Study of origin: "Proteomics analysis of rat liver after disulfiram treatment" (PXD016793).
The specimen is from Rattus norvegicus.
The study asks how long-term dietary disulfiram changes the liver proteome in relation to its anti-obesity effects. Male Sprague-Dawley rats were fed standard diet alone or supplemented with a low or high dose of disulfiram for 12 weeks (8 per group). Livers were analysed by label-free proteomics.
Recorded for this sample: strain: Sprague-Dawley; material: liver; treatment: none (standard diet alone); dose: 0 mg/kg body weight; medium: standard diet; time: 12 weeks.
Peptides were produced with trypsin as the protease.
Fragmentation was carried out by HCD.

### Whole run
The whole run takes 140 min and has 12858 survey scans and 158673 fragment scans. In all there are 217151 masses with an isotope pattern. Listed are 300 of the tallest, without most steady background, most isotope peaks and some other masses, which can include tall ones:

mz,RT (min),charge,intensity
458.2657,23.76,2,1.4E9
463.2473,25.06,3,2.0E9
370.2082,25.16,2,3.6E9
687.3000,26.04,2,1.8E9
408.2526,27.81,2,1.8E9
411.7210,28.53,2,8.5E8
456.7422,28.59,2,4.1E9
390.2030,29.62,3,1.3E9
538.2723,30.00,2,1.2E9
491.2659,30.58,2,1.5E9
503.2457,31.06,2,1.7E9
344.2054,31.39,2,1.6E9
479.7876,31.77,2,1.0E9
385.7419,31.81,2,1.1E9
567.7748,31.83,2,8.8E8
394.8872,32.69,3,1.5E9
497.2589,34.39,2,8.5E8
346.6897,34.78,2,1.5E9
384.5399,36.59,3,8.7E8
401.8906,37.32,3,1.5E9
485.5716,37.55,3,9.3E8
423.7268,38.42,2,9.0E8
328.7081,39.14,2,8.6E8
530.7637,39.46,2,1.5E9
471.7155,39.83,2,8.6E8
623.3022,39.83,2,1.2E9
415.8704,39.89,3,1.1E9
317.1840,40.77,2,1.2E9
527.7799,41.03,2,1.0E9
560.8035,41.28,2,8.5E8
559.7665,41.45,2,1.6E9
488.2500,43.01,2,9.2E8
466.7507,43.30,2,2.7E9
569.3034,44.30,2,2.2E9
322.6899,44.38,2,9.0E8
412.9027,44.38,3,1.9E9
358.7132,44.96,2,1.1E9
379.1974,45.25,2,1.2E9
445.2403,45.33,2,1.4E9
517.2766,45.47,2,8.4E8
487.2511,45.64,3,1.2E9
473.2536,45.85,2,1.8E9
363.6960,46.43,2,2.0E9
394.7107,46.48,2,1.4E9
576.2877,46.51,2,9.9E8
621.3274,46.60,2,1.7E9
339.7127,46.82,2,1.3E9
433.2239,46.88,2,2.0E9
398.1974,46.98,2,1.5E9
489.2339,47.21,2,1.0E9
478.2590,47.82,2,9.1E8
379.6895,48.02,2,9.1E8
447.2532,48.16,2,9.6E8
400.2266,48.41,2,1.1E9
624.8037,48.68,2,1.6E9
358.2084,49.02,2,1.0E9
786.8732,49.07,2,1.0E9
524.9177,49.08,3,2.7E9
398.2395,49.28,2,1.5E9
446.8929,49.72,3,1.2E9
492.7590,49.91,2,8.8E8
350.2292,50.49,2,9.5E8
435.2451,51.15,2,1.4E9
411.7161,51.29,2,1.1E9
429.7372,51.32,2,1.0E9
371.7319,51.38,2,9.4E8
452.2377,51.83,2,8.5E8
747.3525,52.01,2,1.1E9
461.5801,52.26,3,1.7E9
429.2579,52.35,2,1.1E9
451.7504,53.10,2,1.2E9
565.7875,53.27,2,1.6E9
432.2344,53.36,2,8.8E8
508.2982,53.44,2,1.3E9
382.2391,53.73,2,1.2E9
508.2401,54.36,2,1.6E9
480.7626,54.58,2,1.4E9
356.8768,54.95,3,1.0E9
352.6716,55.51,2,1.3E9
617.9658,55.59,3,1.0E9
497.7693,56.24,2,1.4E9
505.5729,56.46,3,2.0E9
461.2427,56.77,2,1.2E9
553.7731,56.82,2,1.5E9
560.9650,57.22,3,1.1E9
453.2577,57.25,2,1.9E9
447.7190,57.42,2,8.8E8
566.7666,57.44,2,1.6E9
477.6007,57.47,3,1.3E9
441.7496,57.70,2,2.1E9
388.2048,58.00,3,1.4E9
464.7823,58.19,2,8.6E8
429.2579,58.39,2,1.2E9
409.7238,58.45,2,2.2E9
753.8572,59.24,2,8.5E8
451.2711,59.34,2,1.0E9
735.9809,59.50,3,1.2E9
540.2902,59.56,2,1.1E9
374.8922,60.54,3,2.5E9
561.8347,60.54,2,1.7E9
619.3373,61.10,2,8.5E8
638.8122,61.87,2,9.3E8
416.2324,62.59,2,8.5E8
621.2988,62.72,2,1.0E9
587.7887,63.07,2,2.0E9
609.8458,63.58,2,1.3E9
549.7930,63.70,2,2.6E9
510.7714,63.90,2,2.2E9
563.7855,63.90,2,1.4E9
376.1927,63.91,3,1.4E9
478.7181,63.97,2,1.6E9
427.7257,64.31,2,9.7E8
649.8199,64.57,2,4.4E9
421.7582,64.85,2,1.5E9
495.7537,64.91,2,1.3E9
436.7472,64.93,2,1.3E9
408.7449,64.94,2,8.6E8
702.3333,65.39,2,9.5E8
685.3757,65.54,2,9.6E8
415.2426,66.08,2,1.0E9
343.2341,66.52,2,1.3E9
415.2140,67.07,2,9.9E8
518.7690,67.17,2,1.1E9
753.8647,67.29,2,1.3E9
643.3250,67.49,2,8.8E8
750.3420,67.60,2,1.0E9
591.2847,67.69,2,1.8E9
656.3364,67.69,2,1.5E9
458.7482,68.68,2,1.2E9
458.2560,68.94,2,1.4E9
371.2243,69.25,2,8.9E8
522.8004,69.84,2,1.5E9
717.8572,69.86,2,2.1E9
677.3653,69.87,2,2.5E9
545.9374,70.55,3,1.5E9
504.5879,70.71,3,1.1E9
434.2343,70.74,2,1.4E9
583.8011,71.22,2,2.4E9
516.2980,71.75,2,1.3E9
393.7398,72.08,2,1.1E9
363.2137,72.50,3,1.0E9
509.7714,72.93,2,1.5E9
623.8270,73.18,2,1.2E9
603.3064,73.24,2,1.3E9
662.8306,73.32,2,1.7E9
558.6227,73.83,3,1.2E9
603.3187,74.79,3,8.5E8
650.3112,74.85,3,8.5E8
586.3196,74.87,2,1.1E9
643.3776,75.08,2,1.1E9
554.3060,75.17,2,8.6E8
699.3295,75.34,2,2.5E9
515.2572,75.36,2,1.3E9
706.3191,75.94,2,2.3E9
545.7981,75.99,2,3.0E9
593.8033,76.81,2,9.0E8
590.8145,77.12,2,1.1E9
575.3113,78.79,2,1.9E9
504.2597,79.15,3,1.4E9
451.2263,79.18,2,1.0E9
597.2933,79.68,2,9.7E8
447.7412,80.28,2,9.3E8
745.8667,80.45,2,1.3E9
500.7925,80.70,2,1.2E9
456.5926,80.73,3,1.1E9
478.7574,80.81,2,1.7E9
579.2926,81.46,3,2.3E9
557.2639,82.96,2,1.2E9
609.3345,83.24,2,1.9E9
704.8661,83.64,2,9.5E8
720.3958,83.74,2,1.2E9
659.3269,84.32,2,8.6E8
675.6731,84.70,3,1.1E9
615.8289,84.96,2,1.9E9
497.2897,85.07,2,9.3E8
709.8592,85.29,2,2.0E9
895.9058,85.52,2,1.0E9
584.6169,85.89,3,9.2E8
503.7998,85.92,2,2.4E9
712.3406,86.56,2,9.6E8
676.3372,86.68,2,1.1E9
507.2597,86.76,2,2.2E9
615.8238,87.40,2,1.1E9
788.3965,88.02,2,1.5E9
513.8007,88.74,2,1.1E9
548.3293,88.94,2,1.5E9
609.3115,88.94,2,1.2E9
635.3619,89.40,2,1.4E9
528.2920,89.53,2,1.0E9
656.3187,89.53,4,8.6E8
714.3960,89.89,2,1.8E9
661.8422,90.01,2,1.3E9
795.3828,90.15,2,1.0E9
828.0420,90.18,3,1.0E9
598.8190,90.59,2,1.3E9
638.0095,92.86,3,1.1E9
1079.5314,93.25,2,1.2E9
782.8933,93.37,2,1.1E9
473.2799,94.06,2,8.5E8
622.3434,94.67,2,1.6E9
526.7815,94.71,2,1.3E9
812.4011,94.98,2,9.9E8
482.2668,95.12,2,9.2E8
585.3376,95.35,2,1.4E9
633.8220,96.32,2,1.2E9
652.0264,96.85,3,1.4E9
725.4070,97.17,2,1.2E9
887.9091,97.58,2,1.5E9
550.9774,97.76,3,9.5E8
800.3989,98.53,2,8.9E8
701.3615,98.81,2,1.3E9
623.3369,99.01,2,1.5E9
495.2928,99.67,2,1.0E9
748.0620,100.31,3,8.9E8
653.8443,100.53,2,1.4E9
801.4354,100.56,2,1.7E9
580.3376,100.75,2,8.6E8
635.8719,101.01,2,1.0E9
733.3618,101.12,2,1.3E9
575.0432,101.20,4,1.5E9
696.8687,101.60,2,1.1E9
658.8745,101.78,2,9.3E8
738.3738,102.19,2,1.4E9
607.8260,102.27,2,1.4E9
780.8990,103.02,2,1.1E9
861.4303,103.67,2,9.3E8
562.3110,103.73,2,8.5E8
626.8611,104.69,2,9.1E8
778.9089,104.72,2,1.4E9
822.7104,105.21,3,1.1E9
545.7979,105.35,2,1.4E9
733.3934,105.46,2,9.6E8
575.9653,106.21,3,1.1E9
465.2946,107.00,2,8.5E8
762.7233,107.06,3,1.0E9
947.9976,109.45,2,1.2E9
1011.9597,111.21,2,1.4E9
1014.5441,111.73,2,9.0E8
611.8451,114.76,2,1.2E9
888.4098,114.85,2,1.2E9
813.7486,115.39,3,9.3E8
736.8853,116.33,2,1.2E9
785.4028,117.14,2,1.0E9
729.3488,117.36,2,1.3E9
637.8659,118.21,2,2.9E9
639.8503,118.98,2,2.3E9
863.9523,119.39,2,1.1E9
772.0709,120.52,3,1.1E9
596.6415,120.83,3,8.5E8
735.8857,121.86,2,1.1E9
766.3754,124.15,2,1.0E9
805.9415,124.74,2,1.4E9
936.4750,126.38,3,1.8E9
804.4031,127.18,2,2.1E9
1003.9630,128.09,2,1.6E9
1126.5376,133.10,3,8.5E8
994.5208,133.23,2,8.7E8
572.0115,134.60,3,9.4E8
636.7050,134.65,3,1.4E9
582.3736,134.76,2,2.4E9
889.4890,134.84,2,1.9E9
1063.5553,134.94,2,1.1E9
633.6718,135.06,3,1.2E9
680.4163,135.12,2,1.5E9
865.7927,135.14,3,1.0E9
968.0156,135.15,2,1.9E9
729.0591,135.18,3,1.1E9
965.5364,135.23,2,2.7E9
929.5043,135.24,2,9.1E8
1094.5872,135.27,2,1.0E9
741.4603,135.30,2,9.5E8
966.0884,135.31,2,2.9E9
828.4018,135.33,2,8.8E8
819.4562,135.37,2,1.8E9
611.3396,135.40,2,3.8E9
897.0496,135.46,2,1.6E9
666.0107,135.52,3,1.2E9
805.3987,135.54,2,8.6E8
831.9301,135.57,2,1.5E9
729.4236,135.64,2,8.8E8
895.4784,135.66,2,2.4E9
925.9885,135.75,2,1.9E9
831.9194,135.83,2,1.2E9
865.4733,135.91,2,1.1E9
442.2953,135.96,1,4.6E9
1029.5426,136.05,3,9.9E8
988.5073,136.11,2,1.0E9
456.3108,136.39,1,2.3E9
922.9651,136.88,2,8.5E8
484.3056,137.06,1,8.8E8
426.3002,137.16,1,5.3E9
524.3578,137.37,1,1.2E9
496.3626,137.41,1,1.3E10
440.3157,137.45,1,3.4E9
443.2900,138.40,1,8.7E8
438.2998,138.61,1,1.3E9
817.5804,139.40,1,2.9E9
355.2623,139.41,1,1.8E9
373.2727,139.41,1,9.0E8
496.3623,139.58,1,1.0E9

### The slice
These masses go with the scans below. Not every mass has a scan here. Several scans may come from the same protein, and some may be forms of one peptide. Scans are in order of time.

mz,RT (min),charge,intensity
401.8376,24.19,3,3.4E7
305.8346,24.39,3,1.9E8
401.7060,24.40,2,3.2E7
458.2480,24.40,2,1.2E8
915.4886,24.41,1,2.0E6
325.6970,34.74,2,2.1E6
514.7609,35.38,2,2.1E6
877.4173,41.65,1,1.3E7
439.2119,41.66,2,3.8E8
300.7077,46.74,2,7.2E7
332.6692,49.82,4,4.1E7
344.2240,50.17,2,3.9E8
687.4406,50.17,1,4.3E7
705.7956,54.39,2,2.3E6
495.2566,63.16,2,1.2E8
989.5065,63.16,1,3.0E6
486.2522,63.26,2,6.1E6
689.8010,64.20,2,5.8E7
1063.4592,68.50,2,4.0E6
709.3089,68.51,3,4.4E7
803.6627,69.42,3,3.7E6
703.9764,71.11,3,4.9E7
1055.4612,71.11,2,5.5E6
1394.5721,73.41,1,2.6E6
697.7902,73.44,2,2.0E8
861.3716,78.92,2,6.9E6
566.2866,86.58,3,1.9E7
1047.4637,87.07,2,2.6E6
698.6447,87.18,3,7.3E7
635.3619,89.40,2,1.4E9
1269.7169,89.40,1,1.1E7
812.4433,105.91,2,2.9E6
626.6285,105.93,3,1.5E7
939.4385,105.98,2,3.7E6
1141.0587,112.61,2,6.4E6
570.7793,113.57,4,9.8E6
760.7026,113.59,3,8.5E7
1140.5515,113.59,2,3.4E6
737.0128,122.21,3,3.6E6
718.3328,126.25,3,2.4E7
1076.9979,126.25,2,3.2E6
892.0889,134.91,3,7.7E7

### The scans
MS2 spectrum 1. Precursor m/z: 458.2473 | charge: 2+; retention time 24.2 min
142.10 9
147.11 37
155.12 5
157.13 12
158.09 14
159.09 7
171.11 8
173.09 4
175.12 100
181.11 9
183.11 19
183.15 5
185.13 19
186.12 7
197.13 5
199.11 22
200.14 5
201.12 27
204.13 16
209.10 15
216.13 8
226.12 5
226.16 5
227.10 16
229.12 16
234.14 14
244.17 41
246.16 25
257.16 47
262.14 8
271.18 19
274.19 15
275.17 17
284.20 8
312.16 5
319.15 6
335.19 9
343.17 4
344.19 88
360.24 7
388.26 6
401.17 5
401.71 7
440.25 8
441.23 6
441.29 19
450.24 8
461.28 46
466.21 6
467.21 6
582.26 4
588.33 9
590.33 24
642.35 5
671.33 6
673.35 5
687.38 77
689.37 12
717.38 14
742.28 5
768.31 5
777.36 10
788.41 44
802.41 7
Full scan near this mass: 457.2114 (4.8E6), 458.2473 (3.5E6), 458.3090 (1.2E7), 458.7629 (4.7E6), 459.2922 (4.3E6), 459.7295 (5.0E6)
Candidate: LDPETGKR
Probability: 0.99
Runners-up: none in contention
Assigned peaks: y1 175.12 | y3 360.24 | y4 461.28 | y5 590.33 | y6 687.38 | y6^2+ 344.19 | y7 802.41 | y7^2+ 401.71 | b2 229.12 | y1-NH3 158.09 | y6-H2O^2+ 335.19 | a2 201.12 | internal-GK 186.12 | internal-PE-CO 199.11 | internal-PE 227.10

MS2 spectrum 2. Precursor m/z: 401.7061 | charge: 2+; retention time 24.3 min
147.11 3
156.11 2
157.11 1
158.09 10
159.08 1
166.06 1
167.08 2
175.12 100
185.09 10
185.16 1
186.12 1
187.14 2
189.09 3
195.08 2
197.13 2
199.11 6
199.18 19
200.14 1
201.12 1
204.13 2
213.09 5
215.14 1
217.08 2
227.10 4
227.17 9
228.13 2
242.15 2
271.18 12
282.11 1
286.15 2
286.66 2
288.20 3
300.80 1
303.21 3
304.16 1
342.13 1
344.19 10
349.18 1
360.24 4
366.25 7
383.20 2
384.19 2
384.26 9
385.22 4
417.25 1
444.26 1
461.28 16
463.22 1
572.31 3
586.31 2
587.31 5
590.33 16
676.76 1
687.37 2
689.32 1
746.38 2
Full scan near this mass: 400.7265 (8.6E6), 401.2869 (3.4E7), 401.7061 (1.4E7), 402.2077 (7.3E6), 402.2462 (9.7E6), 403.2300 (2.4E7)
Against scan 1, this peptide measures about 113.08 Da lighter. The two peak together, so the shorter may have broken off the longer in the ion source. Shared peaks include that scan's y1, y3, y4, y5, y6 and y6^2+.
Candidate: DPETGKR
Probability: 0.99
Runners-up: none in contention
Assigned peaks: y1 175.12 | y2 303.21 | y3 360.24 | y4 461.28 | y5 590.33 | y6 687.37 | y6^2+ 344.19 | b2 213.09 | b3 342.13 | y1-H2O 157.11 | y1-NH3 158.09 | y4-NH3 444.26 | y5-H2O 572.31 | y5-H2O^2+ 286.66 | b2-H2O 195.08 | a2 185.09 | internal-TG 159.08 | internal-GK 186.12 | internal-PE-CO 199.11 | internal-PE 227.10

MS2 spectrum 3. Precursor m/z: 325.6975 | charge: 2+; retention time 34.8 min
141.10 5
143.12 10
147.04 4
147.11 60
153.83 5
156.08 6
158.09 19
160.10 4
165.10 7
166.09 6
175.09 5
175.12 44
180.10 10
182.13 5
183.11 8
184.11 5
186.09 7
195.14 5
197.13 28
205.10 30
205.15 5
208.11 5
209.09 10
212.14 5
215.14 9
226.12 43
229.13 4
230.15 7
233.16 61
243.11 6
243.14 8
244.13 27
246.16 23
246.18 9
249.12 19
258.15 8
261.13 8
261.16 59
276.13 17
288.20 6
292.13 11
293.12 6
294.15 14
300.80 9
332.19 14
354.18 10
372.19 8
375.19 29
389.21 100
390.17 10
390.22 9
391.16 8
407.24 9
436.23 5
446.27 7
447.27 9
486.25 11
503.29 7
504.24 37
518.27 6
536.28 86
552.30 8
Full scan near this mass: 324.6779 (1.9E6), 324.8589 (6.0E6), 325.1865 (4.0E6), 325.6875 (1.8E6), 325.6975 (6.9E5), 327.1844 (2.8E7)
Candidate: no confident match

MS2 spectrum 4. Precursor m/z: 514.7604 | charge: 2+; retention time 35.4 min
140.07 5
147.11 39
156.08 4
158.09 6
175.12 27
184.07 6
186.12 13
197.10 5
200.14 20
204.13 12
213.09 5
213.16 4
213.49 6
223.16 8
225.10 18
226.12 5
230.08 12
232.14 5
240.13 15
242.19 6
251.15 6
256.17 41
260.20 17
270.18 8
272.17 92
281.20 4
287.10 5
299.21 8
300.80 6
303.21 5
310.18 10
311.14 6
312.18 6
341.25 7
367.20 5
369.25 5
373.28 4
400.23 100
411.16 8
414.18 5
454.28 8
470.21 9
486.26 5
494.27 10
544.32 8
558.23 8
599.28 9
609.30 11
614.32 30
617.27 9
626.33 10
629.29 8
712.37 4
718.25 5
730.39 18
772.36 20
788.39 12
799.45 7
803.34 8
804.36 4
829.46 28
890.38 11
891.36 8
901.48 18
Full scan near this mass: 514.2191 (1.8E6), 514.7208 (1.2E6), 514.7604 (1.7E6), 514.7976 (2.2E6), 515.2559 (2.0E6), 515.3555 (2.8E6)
Candidate: NDGKVDPAGR
Probability: 0.99
Runners-up: none in contention
Assigned peaks: y1 175.12 | y2 232.14 | y4 400.23 | y6 614.32 | y8 799.45 | b2 230.08 | b3 287.10 | b6 629.29 | y1-NH3 158.09

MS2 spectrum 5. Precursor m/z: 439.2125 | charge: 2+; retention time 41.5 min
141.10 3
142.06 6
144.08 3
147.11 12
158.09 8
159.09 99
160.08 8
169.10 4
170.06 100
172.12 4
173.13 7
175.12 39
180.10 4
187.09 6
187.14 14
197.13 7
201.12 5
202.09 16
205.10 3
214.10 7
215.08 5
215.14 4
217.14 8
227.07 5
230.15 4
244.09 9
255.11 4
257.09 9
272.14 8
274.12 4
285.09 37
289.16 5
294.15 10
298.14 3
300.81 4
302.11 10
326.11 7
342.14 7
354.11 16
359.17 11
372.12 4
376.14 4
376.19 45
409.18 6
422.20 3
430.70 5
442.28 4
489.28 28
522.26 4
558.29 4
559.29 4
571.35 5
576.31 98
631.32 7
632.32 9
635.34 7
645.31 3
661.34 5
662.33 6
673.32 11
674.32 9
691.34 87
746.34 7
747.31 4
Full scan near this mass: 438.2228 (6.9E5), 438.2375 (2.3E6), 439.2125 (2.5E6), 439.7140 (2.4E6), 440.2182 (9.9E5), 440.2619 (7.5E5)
Candidate: WDSISNR
Probability: 0.99
Runners-up: none in contention
Assigned peaks: y1 175.12 | y2 289.16 | y3 376.19 | y4 489.28 | y5 576.31 | y6 691.34 | b2 302.11 | y1-NH3 158.09 | y2-NH3 272.14 | y3-NH3 359.17 | y5-H2O 558.29 | y5-NH3 559.29 | y6-H2O 673.32 | y6-NH3 674.32 | a2 274.12 | p-NH3^2+ 430.70 | internal-SI-CO 173.13 | internal-SI 201.12 | immonium W 159.09

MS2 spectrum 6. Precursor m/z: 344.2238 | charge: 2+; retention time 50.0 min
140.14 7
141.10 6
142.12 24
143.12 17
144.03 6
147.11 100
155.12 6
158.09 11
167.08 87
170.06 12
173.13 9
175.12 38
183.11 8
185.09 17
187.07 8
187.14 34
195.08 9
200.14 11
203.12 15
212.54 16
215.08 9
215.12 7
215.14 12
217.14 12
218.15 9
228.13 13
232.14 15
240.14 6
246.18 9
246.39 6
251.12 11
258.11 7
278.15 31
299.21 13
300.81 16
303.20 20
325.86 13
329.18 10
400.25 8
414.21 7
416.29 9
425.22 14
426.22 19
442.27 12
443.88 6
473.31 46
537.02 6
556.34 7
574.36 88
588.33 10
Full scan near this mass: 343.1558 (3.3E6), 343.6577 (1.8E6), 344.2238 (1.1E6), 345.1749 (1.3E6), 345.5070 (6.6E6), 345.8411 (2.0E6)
Candidate: ITGLGVK
Probability: 0.99
Runners-up: none in contention
Assigned peaks: y1 147.11 | y2 246.18 | y3 303.20 | y4 416.29 | y5 473.31 | y6 574.36 | b2 215.14 | y6-H2O 556.34 | a2 187.14 | internal-GLG 228.13 | internal-TGLG 329.18

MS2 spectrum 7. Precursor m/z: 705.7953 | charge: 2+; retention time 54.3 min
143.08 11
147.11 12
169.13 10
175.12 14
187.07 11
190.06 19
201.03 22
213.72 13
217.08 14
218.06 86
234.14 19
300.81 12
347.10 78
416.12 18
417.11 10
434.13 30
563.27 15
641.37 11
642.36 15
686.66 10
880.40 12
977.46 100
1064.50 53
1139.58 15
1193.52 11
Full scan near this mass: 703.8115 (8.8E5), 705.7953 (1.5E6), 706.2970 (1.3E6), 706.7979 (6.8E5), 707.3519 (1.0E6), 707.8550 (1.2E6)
Candidate: C(+57.02)GESPVW(+31.99)EEASK
Probability: 0.85
Runners-up: none in contention
Assigned peaks: y1 147.11 | y2 234.14 | y5 563.27 | y7 880.40 | y8 977.46 | y9 1064.50 | b2 218.06 | b3 347.10 | b4 434.13 | b4-H2O 416.12 | a2 190.06 | internal-GE 187.07 | internal-ES 217.08

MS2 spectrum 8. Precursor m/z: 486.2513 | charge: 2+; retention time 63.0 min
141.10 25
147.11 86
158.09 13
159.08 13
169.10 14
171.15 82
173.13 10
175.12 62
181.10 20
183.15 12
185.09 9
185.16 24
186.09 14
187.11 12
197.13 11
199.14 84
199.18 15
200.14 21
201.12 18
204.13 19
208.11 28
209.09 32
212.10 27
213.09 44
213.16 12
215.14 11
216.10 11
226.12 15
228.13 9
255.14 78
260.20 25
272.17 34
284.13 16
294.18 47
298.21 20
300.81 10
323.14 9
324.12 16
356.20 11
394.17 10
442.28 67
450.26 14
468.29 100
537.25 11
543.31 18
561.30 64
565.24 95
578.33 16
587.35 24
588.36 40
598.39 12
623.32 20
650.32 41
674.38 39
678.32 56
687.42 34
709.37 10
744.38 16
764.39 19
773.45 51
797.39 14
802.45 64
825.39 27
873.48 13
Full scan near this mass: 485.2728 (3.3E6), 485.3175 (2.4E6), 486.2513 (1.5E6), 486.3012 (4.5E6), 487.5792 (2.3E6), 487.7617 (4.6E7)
Candidate: QPD(-18.01)AGNIFK
Probability: 0.60
Runners-up: PQD(-18.01)AGNIFK (confidence 0.05)
The peaks leave doubt about the order of one residue pair.
Assigned peaks for the first candidate: y1 147.11 | y2 294.18 | y5 578.33 | b2 226.12 | b3 323.14 | b4 394.17 | b6 565.24 | b7 678.32 | b8 825.39 | y5-NH3 561.30 | b2-H2O 208.11 | b2-NH3 209.09 | a7 650.32 | a8 797.39

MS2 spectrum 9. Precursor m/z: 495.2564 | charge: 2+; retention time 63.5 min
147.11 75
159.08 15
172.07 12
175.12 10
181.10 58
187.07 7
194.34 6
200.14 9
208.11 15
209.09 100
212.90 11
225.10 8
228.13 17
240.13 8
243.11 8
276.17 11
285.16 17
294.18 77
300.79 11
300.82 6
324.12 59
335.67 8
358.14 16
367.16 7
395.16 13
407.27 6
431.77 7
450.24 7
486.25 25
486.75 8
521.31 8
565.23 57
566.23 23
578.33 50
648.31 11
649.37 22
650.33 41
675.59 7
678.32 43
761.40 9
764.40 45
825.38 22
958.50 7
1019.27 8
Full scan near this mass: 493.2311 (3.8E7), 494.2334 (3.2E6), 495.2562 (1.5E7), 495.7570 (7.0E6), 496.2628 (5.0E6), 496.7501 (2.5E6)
Candidate: QPDAGNIFK
Probability: 0.99
Runners-up: none in contention
Assigned peaks: y1 147.11 | y2 294.18 | y3 407.27 | y4 521.31 | y5 578.33 | y6 649.37 | y7 764.40 | y2-H2O 276.17 | b2-H2O 208.11 | b2-NH3 209.09 | b3-NH3 324.12 | b4-NH3 395.16 | b6-H2O 565.23 | b7-H2O 678.32 | b8-H2O 825.38 | p-H2O^2+ 486.25 | p-NH3^2+ 486.75 | internal-DA-CO 159.08 | internal-GN 172.07 | internal-DA 187.07 | internal-NI-CO 200.14 | internal-NI 228.13 | internal-AGN 243.11 | internal-GNI 285.16

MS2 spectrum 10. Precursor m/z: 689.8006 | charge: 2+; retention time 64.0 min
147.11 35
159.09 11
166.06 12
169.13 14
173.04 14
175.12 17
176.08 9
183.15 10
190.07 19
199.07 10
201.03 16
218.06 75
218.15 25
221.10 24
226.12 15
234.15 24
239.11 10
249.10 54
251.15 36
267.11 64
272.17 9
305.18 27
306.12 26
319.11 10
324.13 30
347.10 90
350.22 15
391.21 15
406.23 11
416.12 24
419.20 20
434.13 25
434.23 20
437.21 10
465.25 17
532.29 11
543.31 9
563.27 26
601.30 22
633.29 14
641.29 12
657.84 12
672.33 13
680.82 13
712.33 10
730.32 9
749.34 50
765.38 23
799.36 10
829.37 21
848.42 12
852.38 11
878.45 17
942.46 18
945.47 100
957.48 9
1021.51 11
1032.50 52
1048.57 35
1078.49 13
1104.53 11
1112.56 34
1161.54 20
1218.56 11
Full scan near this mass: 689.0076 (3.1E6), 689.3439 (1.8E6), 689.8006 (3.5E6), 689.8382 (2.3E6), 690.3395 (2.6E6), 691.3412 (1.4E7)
Compared with scan 7, this peptide measures about 31.99 Da lighter. Recurring here: scan 7's b2, b3, b4, y1, y2 and y5. Shifted by that mass: scan 7's y7 to 848.42, y8 to 945.47, y9 to 1032.50.
Candidate: C(+57.02)GESPVWEEASK
Probability: 0.99
Runners-up: none in contention
Assigned peaks: y1 147.11 | y2 234.15 | y3 305.18 | y4 434.23 | y5 563.27 | y6 749.34 | y7 848.42 | y8 945.47 | y9 1032.50 | y10 1161.54 | y11 1218.56 | b2 218.06 | b3 347.10 | b4 434.13 | b4-H2O 416.12 | a2 190.07 | a3 319.11 | internal-PVWEE 641.29 | internal-PVWEEA 712.33 | immonium W 159.09
Likely interfering peptide: EHGLIFM(+15.99)ETSAK (2+, m/z 689.84): y2 218.15 | b2 267.11 | b3 324.13 | y4 406.23 | b4 437.21 | y7 829.37 | y8 942.46 | y10 1112.56

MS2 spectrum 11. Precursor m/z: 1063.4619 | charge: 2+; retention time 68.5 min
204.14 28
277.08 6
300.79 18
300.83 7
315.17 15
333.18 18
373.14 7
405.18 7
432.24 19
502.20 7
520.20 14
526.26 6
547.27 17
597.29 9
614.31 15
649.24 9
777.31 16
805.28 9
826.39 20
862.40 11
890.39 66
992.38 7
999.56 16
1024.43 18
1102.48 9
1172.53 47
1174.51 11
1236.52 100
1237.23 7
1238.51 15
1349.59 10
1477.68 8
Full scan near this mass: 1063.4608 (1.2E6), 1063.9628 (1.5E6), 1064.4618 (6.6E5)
Candidate: M(+15.99)EKDEQIPDGM(+15.99)C(+57.02)IDVEGK
Probability: 0.99
Runners-up: none in contention
Assigned peaks: y2 204.14 | y3 333.18 | y4 432.24 | y5 547.27 | y9 1024.43 | y11 1236.52 | y12 1349.59 | y13 1477.68 | b2 277.08 | b3 405.18 | b4 520.20 | b5 649.24 | b6 777.31 | b7 890.39 | b9 1102.48 | y3-H2O 315.17 | b4-H2O 502.20 | b7-CH4SO 826.39 | a7 862.40 | internal-DEQ 373.14

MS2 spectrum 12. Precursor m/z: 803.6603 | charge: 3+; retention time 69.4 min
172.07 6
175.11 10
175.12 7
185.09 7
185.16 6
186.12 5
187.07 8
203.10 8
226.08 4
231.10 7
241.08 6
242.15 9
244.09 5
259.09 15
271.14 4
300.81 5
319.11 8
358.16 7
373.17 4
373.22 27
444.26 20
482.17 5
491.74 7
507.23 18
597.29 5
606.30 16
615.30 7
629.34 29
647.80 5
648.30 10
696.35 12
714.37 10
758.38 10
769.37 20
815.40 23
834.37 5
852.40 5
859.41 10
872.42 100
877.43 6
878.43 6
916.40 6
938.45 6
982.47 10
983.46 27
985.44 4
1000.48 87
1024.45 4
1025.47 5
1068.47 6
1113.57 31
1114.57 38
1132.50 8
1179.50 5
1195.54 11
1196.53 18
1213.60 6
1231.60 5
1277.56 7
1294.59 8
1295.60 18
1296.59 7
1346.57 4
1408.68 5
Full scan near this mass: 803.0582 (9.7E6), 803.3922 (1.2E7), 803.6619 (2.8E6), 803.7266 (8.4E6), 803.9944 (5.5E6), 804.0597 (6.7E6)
Candidate: TTSC(+57.02)C(+57.02)FGGKDYSEM(+15.99)YVTC(+57.02)AR
Probability: 0.90
Runners-up: none in contention
Assigned peaks: y1 175.12 | y4 507.23 | y5 606.30 | y6 769.37 | y7 916.40 | y9 1132.50 | b2 203.10 | y7-CH4SO 852.40 | y11-CH4SO 1346.57 | b2-H2O 185.09 | a2 175.11
Likely interfering peptide: EEVKEVYM(+15.99)GNVIQGGEGQAPTR (3+, m/z 803.06): b2 259.09 | b3 358.16 | y3 373.22 | y4 444.26 | b5 615.30 | y6 629.34 | b6 714.37 | y7 758.38 | y8 815.40 | y9 872.42 | b7 877.43 | y10 1000.48 | y11 1113.57 | b10 1195.54

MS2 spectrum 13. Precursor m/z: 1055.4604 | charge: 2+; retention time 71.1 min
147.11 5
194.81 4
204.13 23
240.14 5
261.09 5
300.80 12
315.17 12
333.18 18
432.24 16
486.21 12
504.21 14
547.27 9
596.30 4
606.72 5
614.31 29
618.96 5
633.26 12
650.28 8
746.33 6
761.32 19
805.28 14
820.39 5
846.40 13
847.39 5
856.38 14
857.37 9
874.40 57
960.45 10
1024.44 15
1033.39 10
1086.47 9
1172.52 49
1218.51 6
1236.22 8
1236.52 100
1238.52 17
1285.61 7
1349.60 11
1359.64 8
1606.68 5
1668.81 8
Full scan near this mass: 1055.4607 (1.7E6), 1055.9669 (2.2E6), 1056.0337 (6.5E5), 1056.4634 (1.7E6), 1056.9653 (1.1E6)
Against scan 11, this peptide measures about 16.00 Da lighter. Recurring here: that scan's y2, y3, y4, y5, y9, y11 and y12. Moved by the same mass: that scan's b4 to 504.21, b5 to 633.26, b6 to 761.32, b7 to 874.40, b9 to 1086.47.
Candidate: MEKDEQIPDGM(+15.99)C(+57.02)IDVEGK
Probability: 0.99
Runners-up: none in contention
Assigned peaks: y1 147.11 | y2 204.13 | y3 333.18 | y4 432.24 | y5 547.27 | y7 820.39 | y9 1024.44 | y11 1236.52 | y12 1349.60 | b2 261.09 | b4 504.21 | b5 633.26 | b6 761.32 | b7 874.40 | b9 1086.47 | y3-H2O 315.17 | y9-CH4SO 960.45 | y11-CH4SO 1172.52 | y11-H2O 1218.51 | y12-CH4SO 1285.61 | b7-H2O 856.38 | b7-NH3 857.37 | a7 846.40

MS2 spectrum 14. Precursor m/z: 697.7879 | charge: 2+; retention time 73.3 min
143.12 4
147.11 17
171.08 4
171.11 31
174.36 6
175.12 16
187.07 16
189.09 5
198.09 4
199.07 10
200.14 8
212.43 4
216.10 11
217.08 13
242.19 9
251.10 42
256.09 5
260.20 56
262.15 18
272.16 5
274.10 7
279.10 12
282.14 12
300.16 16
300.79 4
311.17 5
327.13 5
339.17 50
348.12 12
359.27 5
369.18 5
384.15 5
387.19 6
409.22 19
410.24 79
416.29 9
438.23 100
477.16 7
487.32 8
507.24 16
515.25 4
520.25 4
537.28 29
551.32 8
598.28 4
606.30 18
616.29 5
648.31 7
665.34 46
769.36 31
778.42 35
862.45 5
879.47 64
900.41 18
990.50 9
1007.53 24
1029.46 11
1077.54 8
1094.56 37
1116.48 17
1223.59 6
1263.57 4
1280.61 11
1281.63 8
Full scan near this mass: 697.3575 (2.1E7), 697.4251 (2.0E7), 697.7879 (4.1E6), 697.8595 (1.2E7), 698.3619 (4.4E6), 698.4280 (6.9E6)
Relative to scan 12, this peptide measures about 1014.40 Da lighter. Recurring here: that scan's y1, y4, y5 and y6.
Candidate: DYSEMYVTC(+57.02)AR
Probability: 0.99
Runners-up: none in contention
Assigned peaks: y1 175.12 | y4 507.24 | y5 606.30 | y6 769.36 | y7 900.41 | y8 1029.46 | y9 1116.48 | b2 279.10 | b3-H2O 348.12 | b4-H2O 477.16 | a2 251.10

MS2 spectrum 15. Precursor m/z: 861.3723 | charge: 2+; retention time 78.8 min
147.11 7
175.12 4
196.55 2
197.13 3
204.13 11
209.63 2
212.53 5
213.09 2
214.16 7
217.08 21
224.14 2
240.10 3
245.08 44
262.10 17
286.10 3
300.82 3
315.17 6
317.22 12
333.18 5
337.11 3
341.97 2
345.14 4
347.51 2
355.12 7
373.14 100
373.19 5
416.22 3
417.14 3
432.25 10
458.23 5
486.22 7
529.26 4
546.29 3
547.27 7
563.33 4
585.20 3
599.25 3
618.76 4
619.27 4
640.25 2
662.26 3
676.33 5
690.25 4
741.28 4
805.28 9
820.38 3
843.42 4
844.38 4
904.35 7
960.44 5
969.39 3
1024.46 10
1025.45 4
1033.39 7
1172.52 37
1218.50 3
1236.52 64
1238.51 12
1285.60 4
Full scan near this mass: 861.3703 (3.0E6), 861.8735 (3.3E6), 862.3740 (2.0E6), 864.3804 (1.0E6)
Relative to scan 13, this peptide measures about 388.18 Da lighter. Shared peaks include that scan's y1, y2, y3, y4, y5, y7 and y11. Shifted by that mass: scan 13's b5 to 245.08 (b2 here), b6 to 373.14 (b3 here), b7 to 486.22 (b4 here).
Candidate: DEQIPDGM(+15.99)C(+57.02)IDVEGK
Probability: 0.99
Runners-up: none in contention
Assigned peaks: y1 147.11 | y2 204.13 | y3 333.18 | y4 432.25 | y5 547.27 | y7 820.38 | y11 1236.52 | y11^2+ 618.76 | b2 245.08 | b3 373.14 | b4 486.22 | y3-H2O 315.17 | y11-CH4SO 1172.52 | y11-H2O 1218.50 | y12-CH4SO 1285.60 | b3-H2O 355.12 | a2 217.08 | a3 345.14 | internal-PD 213.09 | internal-PDGM(+15.99) 417.14 | y11^2+ isotope 619.27

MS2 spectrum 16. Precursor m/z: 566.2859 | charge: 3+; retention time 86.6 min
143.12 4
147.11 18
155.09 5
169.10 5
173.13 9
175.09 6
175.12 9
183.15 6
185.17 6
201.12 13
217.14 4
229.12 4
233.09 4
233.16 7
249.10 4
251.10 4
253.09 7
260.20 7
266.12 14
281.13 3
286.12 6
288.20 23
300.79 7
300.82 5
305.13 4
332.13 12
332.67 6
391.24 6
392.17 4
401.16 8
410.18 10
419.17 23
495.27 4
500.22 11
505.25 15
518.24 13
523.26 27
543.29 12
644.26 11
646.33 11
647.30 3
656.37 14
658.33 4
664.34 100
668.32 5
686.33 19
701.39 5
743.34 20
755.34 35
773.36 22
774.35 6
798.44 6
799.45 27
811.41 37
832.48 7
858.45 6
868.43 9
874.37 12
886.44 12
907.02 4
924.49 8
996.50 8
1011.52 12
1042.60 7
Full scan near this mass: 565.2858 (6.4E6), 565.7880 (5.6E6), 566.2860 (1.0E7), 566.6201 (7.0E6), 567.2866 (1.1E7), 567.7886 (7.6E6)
Candidate: HQGSLYSLFPD(-18.01)HSVK
Probability: 0.65
Runners-up: HQGSLYSLFPDHS(-18.01)VK (confidence 0.15)
Localization is not certain.
Assigned peaks for the first candidate: y1 147.11 | y6 664.34 | y6^2+ 332.67 | y7 811.41 | y8 924.49 | y9 1011.52 | b2 266.12 | b4 410.18 | b5 523.26 | b6 686.33 | b7 773.36 | b8 886.44 | y6-H2O 646.33 | b2-NH3 249.10 | b3-H2O 305.13 | b4-H2O 392.17 | b5-H2O 505.25 | b6-H2O 668.32 | b7-H2O 755.34 | b8-H2O 868.43 | a5 495.27 | a6 658.33 | a8 858.45 | internal-SL-CO 173.13 | internal-SL 201.12 | internal-YS-H2O 233.09 | internal-YS 251.10 | internal-PD(-18.01)H 332.13 | internal-PD(-18.01)HS 419.17 | internal-PD(-18.01)HSV 518.24

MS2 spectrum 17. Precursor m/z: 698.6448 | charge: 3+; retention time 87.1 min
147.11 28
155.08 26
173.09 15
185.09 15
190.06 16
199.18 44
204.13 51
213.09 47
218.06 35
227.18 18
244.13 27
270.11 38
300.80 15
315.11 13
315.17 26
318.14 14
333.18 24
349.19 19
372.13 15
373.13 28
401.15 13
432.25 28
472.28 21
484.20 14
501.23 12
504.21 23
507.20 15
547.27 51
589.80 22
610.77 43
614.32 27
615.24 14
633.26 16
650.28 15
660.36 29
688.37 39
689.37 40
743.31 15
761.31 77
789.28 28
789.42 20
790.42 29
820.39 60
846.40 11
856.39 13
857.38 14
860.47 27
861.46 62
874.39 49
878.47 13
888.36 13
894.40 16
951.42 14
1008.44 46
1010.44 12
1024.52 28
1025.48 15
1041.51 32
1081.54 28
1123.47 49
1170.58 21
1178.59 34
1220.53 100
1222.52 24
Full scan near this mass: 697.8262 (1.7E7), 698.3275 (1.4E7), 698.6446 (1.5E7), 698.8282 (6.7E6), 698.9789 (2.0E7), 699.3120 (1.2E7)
Against scan 13, the neutral mass is about 15.99 Da lighter. Recurring here: scan 13's b6, b7, y1, y2, y3, y4, y5 and y7. Moved by the same mass: that scan's y9 to 1008.44, y11 to 1220.53.
Candidate: MEKDEQIPDGMC(+57.02)IDVEGK
Probability: 0.99
Runners-up: none in contention
Assigned peaks: y1 147.11 | y2 204.13 | y3 333.18 | y4 432.25 | y5 547.27 | y6 660.36 | y7 820.39 | y8 951.42 | y9 1008.44 | y10 1123.47 | y11 1220.53 | y11^2+ 610.77 | b4 504.21 | b5 633.26 | b6 761.31 | b7 874.39 | y3-H2O 315.17 | b5-H2O 615.24 | b6-H2O 743.31 | b7-H2O 856.39 | b7-NH3 857.38 | a7 846.40 | internal-PD-CO 185.09 | internal-PD 213.09 | internal-KD 244.13 | internal-PDG 270.11 | internal-DEQ 373.13 | internal-PDGM 401.15 | internal-KDEQ 501.23
Likely interfering peptide: C(+57.02)GPGYATPLEAMK (2+, m/z 697.83): b2 218.06 | b3 315.11 | y3 349.19 | b4 372.13 | y6 688.37

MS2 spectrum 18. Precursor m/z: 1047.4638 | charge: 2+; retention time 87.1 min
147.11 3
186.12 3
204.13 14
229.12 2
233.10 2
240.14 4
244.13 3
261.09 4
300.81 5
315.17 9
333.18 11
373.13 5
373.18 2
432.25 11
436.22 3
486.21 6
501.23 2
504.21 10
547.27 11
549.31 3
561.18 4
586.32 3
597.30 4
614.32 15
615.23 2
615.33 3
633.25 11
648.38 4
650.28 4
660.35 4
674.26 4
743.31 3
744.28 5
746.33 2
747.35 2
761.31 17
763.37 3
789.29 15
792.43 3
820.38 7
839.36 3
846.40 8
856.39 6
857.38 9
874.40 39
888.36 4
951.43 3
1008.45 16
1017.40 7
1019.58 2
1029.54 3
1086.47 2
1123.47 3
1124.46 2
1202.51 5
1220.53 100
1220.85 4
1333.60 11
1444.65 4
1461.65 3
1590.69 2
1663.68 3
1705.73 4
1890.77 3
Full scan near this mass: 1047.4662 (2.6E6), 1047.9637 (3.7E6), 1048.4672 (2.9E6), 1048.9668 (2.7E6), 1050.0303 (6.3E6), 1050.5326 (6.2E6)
Same neutral mass as scan 17, at another charge and at about the same time. The peaks in common include scan 17's y4, y5, y6, y7, y8, y9, y10 and y11.
Candidate: MEKDEQIPDGMC(+57.02)IDVEGK
Probability: 0.99
Runners-up: none in contention
Assigned peaks: y1 147.11 | y2 204.13 | y3 333.18 | y4 432.25 | y5 547.27 | y6 660.35 | y7 820.38 | y8 951.43 | y9 1008.45 | y10 1123.47 | y11 1220.53 | y12 1333.60 | y13 1461.65 | y14 1590.69 | y15 1705.73 | b2 261.09 | b4 504.21 | b5 633.25 | b6 761.31 | b7 874.40 | b9 1086.47 | b16 1890.77 | y2-H2O 186.12 | y3-H2O 315.17 | y11-H2O 1202.51 | y13-NH3 1444.65 | b6-H2O 743.31 | b6-NH3 744.28 | b7-H2O 856.39 | b7-NH3 857.38 | a2 233.10 | a7 846.40 | internal-KD 244.13 | internal-DEQ 373.13 | internal-KDEQ 501.23 | internal-PDGMC(+57.02) 561.18 | internal-PDGMC(+57.02)I 674.26

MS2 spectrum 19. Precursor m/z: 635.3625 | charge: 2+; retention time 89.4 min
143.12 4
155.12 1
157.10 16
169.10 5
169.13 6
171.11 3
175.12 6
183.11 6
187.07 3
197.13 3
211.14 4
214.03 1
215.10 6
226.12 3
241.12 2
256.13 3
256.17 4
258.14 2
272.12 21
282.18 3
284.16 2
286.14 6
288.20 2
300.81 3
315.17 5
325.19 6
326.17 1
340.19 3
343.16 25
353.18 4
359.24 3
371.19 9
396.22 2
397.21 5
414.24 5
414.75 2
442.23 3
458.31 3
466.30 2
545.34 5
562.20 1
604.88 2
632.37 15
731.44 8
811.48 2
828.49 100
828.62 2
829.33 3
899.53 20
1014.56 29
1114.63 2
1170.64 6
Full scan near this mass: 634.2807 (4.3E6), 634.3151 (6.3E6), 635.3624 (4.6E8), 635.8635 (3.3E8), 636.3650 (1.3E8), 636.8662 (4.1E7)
Candidate: VGVDAPVSSVALR
Probability: 0.99
Runners-up: none in contention
Assigned peaks: y1 175.12 | y2 288.20 | y3 359.24 | y4 458.31 | y5 545.34 | y6 632.37 | y7 731.44 | y8 828.49 | y8^2+ 414.75 | y9 899.53 | y10 1014.56 | y12 1170.64 | b2 157.10 | b3 256.17 | b4 371.19 | b5 442.23 | b4-H2O 353.18 | a5 414.24 | internal-VA-CO 143.12 | internal-AP 169.10 | internal-PV-CO 169.13 | internal-VA 171.11 | internal-DA 187.07 | internal-PV 197.13 | internal-VD 215.10 | internal-SVA 258.14 | internal-GVD 272.12 | internal-PVS 284.16 | internal-VDA 286.14 | internal-GVDA 343.16

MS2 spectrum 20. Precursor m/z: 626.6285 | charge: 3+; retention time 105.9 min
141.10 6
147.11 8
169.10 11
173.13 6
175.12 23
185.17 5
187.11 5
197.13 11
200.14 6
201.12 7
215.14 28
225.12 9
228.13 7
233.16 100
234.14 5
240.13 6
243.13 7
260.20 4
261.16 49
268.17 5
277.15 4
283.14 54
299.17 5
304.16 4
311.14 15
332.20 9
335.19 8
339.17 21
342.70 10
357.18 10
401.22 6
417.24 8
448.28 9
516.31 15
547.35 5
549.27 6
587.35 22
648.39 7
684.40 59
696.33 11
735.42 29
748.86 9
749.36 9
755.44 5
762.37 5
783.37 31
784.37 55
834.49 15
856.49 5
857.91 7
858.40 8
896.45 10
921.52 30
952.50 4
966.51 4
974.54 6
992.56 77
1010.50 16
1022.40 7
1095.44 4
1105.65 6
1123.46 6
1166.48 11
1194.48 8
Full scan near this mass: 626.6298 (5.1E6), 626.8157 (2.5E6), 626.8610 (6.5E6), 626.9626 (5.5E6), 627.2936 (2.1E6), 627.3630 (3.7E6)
Candidate: YFAGTMAEETAPAVLER, carrying a sodium ion in place of a proton (+21.982 Da) at an undetermined site
Probability: 0.90
Runners-up: none in contention
Assigned peaks: y1 175.12 | y2 304.16 | y3 417.24 | y4 516.31 | y5 587.35 | y6 684.40 | y6^2+ 342.70 | y7 755.44 | y8 856.49 | y14^2+ 748.86 | y15^2+ 784.37 | y16^2+ 857.91 | b2 311.14 | b9 1022.40 | b11 1194.48 | a2 283.14 | a11 1166.48 | internal-APA 240.13 | internal-PAV 268.17 | y14^2+ isotope 749.36

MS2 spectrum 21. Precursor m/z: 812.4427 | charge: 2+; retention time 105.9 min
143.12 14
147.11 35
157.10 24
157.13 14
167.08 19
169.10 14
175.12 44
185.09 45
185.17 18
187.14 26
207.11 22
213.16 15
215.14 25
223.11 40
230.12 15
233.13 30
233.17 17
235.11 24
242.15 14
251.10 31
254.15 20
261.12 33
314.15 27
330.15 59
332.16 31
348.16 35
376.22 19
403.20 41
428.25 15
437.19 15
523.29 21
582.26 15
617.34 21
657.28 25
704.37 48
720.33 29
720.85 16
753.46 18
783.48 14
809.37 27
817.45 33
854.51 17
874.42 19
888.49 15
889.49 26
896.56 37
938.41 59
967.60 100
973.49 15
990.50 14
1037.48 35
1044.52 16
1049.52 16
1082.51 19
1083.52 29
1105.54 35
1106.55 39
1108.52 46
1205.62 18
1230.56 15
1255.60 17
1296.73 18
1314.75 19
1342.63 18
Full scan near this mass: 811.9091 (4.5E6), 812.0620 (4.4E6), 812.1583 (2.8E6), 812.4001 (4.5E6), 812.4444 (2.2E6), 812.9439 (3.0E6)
Candidate: ITGLGVK(+57.02)GIAPYSYAG
Probability: 0.35
Runners-up: none in contention
Assigned peaks: y6 657.28 | b2 215.14 | b8 783.48 | b9 896.56 | b10 967.60 | b13 1314.75 | b3-H2O 254.15 | b13-H2O 1296.73 | a2 187.14

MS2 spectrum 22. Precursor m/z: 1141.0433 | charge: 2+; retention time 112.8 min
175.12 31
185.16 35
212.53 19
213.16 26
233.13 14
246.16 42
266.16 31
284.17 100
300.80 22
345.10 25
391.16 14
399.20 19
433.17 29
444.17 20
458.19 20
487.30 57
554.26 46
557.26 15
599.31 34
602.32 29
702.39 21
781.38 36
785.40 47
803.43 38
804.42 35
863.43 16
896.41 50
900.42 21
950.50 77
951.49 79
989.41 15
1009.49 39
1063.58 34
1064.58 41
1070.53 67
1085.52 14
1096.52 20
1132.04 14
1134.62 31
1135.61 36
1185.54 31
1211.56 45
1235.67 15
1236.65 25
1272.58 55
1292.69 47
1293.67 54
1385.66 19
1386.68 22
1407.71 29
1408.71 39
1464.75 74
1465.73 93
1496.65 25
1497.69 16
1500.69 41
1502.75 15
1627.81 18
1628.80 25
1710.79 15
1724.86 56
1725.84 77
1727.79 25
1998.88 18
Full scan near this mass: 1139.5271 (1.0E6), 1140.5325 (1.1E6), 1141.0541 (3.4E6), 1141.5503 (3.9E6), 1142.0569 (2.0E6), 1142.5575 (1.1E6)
Candidate: KYFDQVDISN(+0.98)GLDWSLDHK
Probability: 0.99
Runners-up: none in contention
Assigned peaks: y2 284.17 | y3 399.20 | y5 599.31 | y6 785.40 | y7 900.42 | y9 1070.53 | y10 1185.54 | y11 1272.58 | y12 1385.66 | y13 1500.69 | b4 554.26 | b6 781.38 | b7 896.41 | b8 1009.49 | b9 1096.52 | b10 1211.56 | y2-H2O 266.16 | y15-NH3 1710.79 | p-H2O^2+ 1132.04 | internal-FDQ 391.16 | internal-DQVD 458.19

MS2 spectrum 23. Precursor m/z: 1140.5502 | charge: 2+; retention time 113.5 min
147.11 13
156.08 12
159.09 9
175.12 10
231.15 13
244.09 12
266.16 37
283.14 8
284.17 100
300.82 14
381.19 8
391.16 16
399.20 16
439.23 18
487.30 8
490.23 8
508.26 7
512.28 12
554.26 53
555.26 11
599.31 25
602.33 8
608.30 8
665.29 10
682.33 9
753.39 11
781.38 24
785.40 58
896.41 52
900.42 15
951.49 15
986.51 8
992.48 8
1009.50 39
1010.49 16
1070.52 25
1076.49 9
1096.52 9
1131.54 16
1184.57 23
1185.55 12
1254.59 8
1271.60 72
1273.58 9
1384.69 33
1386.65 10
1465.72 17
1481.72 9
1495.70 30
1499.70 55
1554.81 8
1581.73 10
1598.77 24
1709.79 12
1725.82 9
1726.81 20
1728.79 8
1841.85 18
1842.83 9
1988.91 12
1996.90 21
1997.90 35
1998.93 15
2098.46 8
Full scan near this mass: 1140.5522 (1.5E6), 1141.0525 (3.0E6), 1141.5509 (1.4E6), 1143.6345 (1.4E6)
Relative to scan 22, the neutral mass is about 0.99 Da lighter. Recurring here: scan 22's b8, b9, y2, y3, y5, y6, y7 and y9. Moved by the same mass: scan 22's y10 to 1184.57, y11 to 1271.60, y12 to 1384.69, y13 to 1499.70.
Candidate: KYFDQVDISNGLDWSLDHK
Probability: 0.99
Runners-up: none in contention
Assigned peaks: y1 147.11 | y2 284.17 | y3 399.20 | y4 512.28 | y5 599.31 | y6 785.40 | y7 900.42 | y9 1070.52 | y10 1184.57 | y11 1271.60 | y12 1384.69 | y13 1499.70 | y14 1598.77 | y15 1726.81 | y16 1841.85 | y17 1988.91 | y18^2+ 1076.49 | b3 439.23 | b4 554.26 | b5 682.33 | b6 781.38 | b7 896.41 | b8 1009.50 | b9 1096.52 | b13 1495.70 | b17 1996.90 | y2-H2O 266.16 | y3-H2O 381.19 | y11-NH3 1254.59 | y13-H2O 1481.72 | y14-NH3 1581.73 | y15-NH3 1709.79 | b5-NH3 665.29 | b8-NH3 992.48 | a6 753.39 | p-H2O^2+ 1131.54 | internal-DQ 244.09 | internal-FDQ 391.16 | internal-FDQV 490.23 | immonium W 159.09 | b17 isotope 1997.90

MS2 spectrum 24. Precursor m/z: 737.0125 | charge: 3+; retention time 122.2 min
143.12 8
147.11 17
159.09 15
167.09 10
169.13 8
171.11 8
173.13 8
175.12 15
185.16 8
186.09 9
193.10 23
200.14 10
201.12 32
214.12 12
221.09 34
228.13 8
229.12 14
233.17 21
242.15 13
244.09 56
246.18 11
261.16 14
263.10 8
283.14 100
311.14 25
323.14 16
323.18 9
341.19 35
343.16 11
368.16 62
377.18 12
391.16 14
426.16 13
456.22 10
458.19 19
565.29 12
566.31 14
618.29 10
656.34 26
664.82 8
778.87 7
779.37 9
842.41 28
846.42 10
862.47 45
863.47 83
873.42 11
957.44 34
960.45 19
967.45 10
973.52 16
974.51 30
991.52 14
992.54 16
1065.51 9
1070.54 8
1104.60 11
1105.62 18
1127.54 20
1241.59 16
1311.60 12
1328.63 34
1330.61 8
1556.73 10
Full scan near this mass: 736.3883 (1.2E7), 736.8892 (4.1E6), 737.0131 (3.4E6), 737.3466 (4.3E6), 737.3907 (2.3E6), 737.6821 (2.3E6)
Candidate: YFDQVDISNGLDWSLDH(+57.02)K
Probability: 0.90
Runners-up: none in contention
Assigned peaks: y1 147.11 | y2 341.19 | y3 456.22 | y5 656.34 | y6 842.41 | y7 957.44 | y8 1070.54 | y9 1127.54 | y10 1241.59 | y11 1328.63 | y11^2+ 664.82 | y13 1556.73 | y13^2+ 778.87 | b2 311.14 | b3 426.16 | y2-H2O 323.18 | y11-NH3 1311.60 | a2 283.14 | internal-DQV 343.16 | internal-FDQ 391.16 | internal-DQVD 458.19 | immonium W 159.09

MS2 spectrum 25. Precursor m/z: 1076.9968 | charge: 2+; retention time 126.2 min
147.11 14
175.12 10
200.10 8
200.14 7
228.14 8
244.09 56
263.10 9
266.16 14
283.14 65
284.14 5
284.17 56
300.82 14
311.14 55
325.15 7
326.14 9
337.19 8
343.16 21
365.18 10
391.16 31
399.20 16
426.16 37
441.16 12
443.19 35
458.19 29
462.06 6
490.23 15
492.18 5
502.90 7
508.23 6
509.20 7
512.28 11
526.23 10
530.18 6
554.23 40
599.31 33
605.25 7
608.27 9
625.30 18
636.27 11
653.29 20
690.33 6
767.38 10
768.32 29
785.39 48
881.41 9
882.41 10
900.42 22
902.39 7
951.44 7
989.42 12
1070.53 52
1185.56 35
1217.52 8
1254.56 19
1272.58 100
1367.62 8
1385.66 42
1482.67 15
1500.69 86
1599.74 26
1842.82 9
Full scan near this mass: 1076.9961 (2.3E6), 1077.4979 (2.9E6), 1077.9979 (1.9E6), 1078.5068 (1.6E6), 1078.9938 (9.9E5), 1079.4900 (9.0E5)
Relative to scan 24, the neutral mass is about 56.04 Da lighter. Recurring here: that scan's b2, b3 and y1. Moved by the same mass: scan 24's y10 to 1185.56, y11 to 1272.58, y13 to 1500.69.
Candidate: YFDQVDISN(+0.98)GLDWSLDHK
Probability: 0.99
Runners-up: none in contention
Assigned peaks: y1 147.11 | y2 284.17 | y3 399.20 | y4 512.28 | y5 599.31 | y6 785.39 | y7 900.42 | y9 1070.53 | y10 1185.56 | y11 1272.58 | y12 1385.66 | y13 1500.69 | y16 1842.82 | b2 311.14 | b3 426.16 | b4 554.23 | b5 653.29 | b6 768.32 | b7 881.41 | y2-H2O 266.16 | y6-H2O 767.38 | y7-H2O 882.41 | y11-H2O 1254.56 | y13-H2O 1482.67 | b5-NH3 636.27 | a2 283.14 | a4 526.23 | a5 625.30 | internal-QV-CO 200.14 | internal-QV 228.14 | internal-DQ 244.09 | internal-DQV 343.16 | internal-FDQ 391.16 | internal-DQVD 458.19 | internal-FDQV 490.23

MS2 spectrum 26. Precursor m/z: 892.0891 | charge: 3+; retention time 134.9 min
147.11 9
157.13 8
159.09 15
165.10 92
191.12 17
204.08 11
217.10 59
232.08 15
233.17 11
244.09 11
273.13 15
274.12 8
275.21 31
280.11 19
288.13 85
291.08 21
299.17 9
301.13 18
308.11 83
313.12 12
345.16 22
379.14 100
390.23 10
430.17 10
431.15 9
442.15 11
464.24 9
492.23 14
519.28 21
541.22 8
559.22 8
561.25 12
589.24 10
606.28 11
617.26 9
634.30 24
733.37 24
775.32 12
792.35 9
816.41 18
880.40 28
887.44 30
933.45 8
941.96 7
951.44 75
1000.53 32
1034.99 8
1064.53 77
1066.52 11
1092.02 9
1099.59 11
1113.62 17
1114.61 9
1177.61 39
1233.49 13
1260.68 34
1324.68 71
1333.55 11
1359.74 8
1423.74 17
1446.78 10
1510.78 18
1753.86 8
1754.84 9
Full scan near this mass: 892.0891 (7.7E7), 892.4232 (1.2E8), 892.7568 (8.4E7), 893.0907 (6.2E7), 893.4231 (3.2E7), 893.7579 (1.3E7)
Candidate: FC(+57.02)ALNWEDQSVFILAM(+15.99)VDEDKK
Probability: 0.99
Runners-up: none in contention
Assigned peaks: y1 147.11 | y2 275.21 | y3 390.23 | y4 519.28 | y5 634.30 | y6 733.37 | y7 880.40 | y8 951.44 | y9 1064.53 | y10 1177.61 | y11 1324.68 | y12 1423.74 | y13 1510.78 | y15 1753.86 | y16^2+ 941.96 | y17^2+ 1034.99 | y18^2+ 1092.02 | b2 308.11 | b3 379.14 | b4 492.23 | b6 792.35 | y7-CH4SO 816.41 | y8-CH4SO 887.44 | y9-CH4SO 1000.53 | y10-CH4SO 1113.62 | y11-CH4SO 1260.68 | y12-CH4SO 1359.74 | y13-CH4SO 1446.78 | b5-NH3 589.24 | b6-NH3 775.32 | b10-H2O 1233.49 | b11-NH3 1333.55 | a2 280.11 | a4 464.24 | internal-C(+57.02)A-CO 204.08 | internal-C(+57.02)A 232.08 | internal-DQ 244.09 | internal-NW-CO 273.13 | internal-ALN 299.17 | internal-NW 301.13 | internal-C(+57.02)AL 345.16 | internal-NWE 430.17 | internal-WED 431.15 | immonium W 159.09

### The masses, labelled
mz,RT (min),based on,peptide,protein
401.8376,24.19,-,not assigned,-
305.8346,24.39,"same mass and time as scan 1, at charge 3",LDPETGKR,Rgn
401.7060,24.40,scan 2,DPETGKR,Rgn
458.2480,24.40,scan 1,LDPETGKR,Rgn
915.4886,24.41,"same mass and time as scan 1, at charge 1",LDPETGKR,Rgn
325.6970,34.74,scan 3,not assigned,-
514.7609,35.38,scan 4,NDGKVDPAGR,Rgn
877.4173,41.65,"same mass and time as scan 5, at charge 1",WDSISNR,Rgn
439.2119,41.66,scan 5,WDSISNR,Rgn
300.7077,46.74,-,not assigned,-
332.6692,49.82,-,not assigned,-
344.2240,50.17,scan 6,ITGLGVK,Rgn
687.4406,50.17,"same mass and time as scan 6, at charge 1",ITGLGVK,Rgn
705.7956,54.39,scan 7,C(+57.02)GESPVW(+31.99)EEASK,Rgn
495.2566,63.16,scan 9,QPDAGNIFK,Rgn
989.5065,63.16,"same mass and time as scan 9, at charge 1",QPDAGNIFK,Rgn
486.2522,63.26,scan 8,QPD(-18.01)AGNIFK (uncertain),"Rgn, if the peptide is right"
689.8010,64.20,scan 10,C(+57.02)GESPVWEEASK,Rgn
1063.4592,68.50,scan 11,M(+15.99)EKDEQIPDGM(+15.99)C(+57.02)IDVEGK,Rgn
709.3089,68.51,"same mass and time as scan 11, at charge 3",M(+15.99)EKDEQIPDGM(+15.99)C(+57.02)IDVEGK,Rgn
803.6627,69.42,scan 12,TTSC(+57.02)C(+57.02)FGGKDYSEM(+15.99)YVTC(+57.02)AR,Rgn
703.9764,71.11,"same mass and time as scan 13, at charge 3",MEKDEQIPDGM(+15.99)C(+57.02)IDVEGK,Rgn
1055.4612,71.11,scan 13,MEKDEQIPDGM(+15.99)C(+57.02)IDVEGK,Rgn
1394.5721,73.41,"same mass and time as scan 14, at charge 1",DYSEMYVTC(+57.02)AR,Rgn
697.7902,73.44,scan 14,DYSEMYVTC(+57.02)AR,Rgn
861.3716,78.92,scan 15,DEQIPDGM(+15.99)C(+57.02)IDVEGK,Rgn
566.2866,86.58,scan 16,HQGSLYSLFPD(-18.01)HSVK (site uncertain),Rgn
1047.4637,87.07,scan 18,MEKDEQIPDGMC(+57.02)IDVEGK,Rgn
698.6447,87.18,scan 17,MEKDEQIPDGMC(+57.02)IDVEGK,Rgn
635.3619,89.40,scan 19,VGVDAPVSSVALR,Rgn
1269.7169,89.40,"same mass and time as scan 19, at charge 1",VGVDAPVSSVALR,Rgn
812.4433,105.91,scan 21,ITGLGVK(+57.02)GIAPYSYAG (only a guess),"Rgn, if the peptide is right"
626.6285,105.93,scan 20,YFAGTMAEETAPAVLER with a sodium ion in place of a proton (+21.982 Da); the site is not settled,Rgn
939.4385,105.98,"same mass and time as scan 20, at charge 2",YFAGTMAEETAPAVLER + a sodium ion in place of a proton (+21.982 Da) (site open),Rgn
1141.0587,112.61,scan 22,KYFDQVDISN(+0.98)GLDWSLDHK,Rgn
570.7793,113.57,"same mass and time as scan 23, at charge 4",KYFDQVDISNGLDWSLDHK,Rgn
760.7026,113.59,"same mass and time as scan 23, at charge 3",KYFDQVDISNGLDWSLDHK,Rgn
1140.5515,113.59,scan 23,KYFDQVDISNGLDWSLDHK,Rgn
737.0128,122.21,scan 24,YFDQVDISNGLDWSLDH(+57.02)K,Rgn
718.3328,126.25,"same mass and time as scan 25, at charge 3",YFDQVDISN(+0.98)GLDWSLDHK,Rgn
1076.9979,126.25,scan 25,YFDQVDISN(+0.98)GLDWSLDHK,Rgn
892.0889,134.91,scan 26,FC(+57.02)ALNWEDQSVFILAM(+15.99)VDEDKK,Rgn

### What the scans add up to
- Scans 1, 2, 4, 5, 6, 7, 9, 10, 11, 12, 13, 14, 15, 16, 17, 18, 19, 20, 22, 23, 24, 25 and 26: 17 peptides of Regucalcin (Rgn, Q03336). These scans cover residues 16-27, 42-48, 52-64, 77-98, 103-163, 196-213, 227-234, 245-264 and 275-290 of its 299 residues. Scans 8 and 21 may belong here too.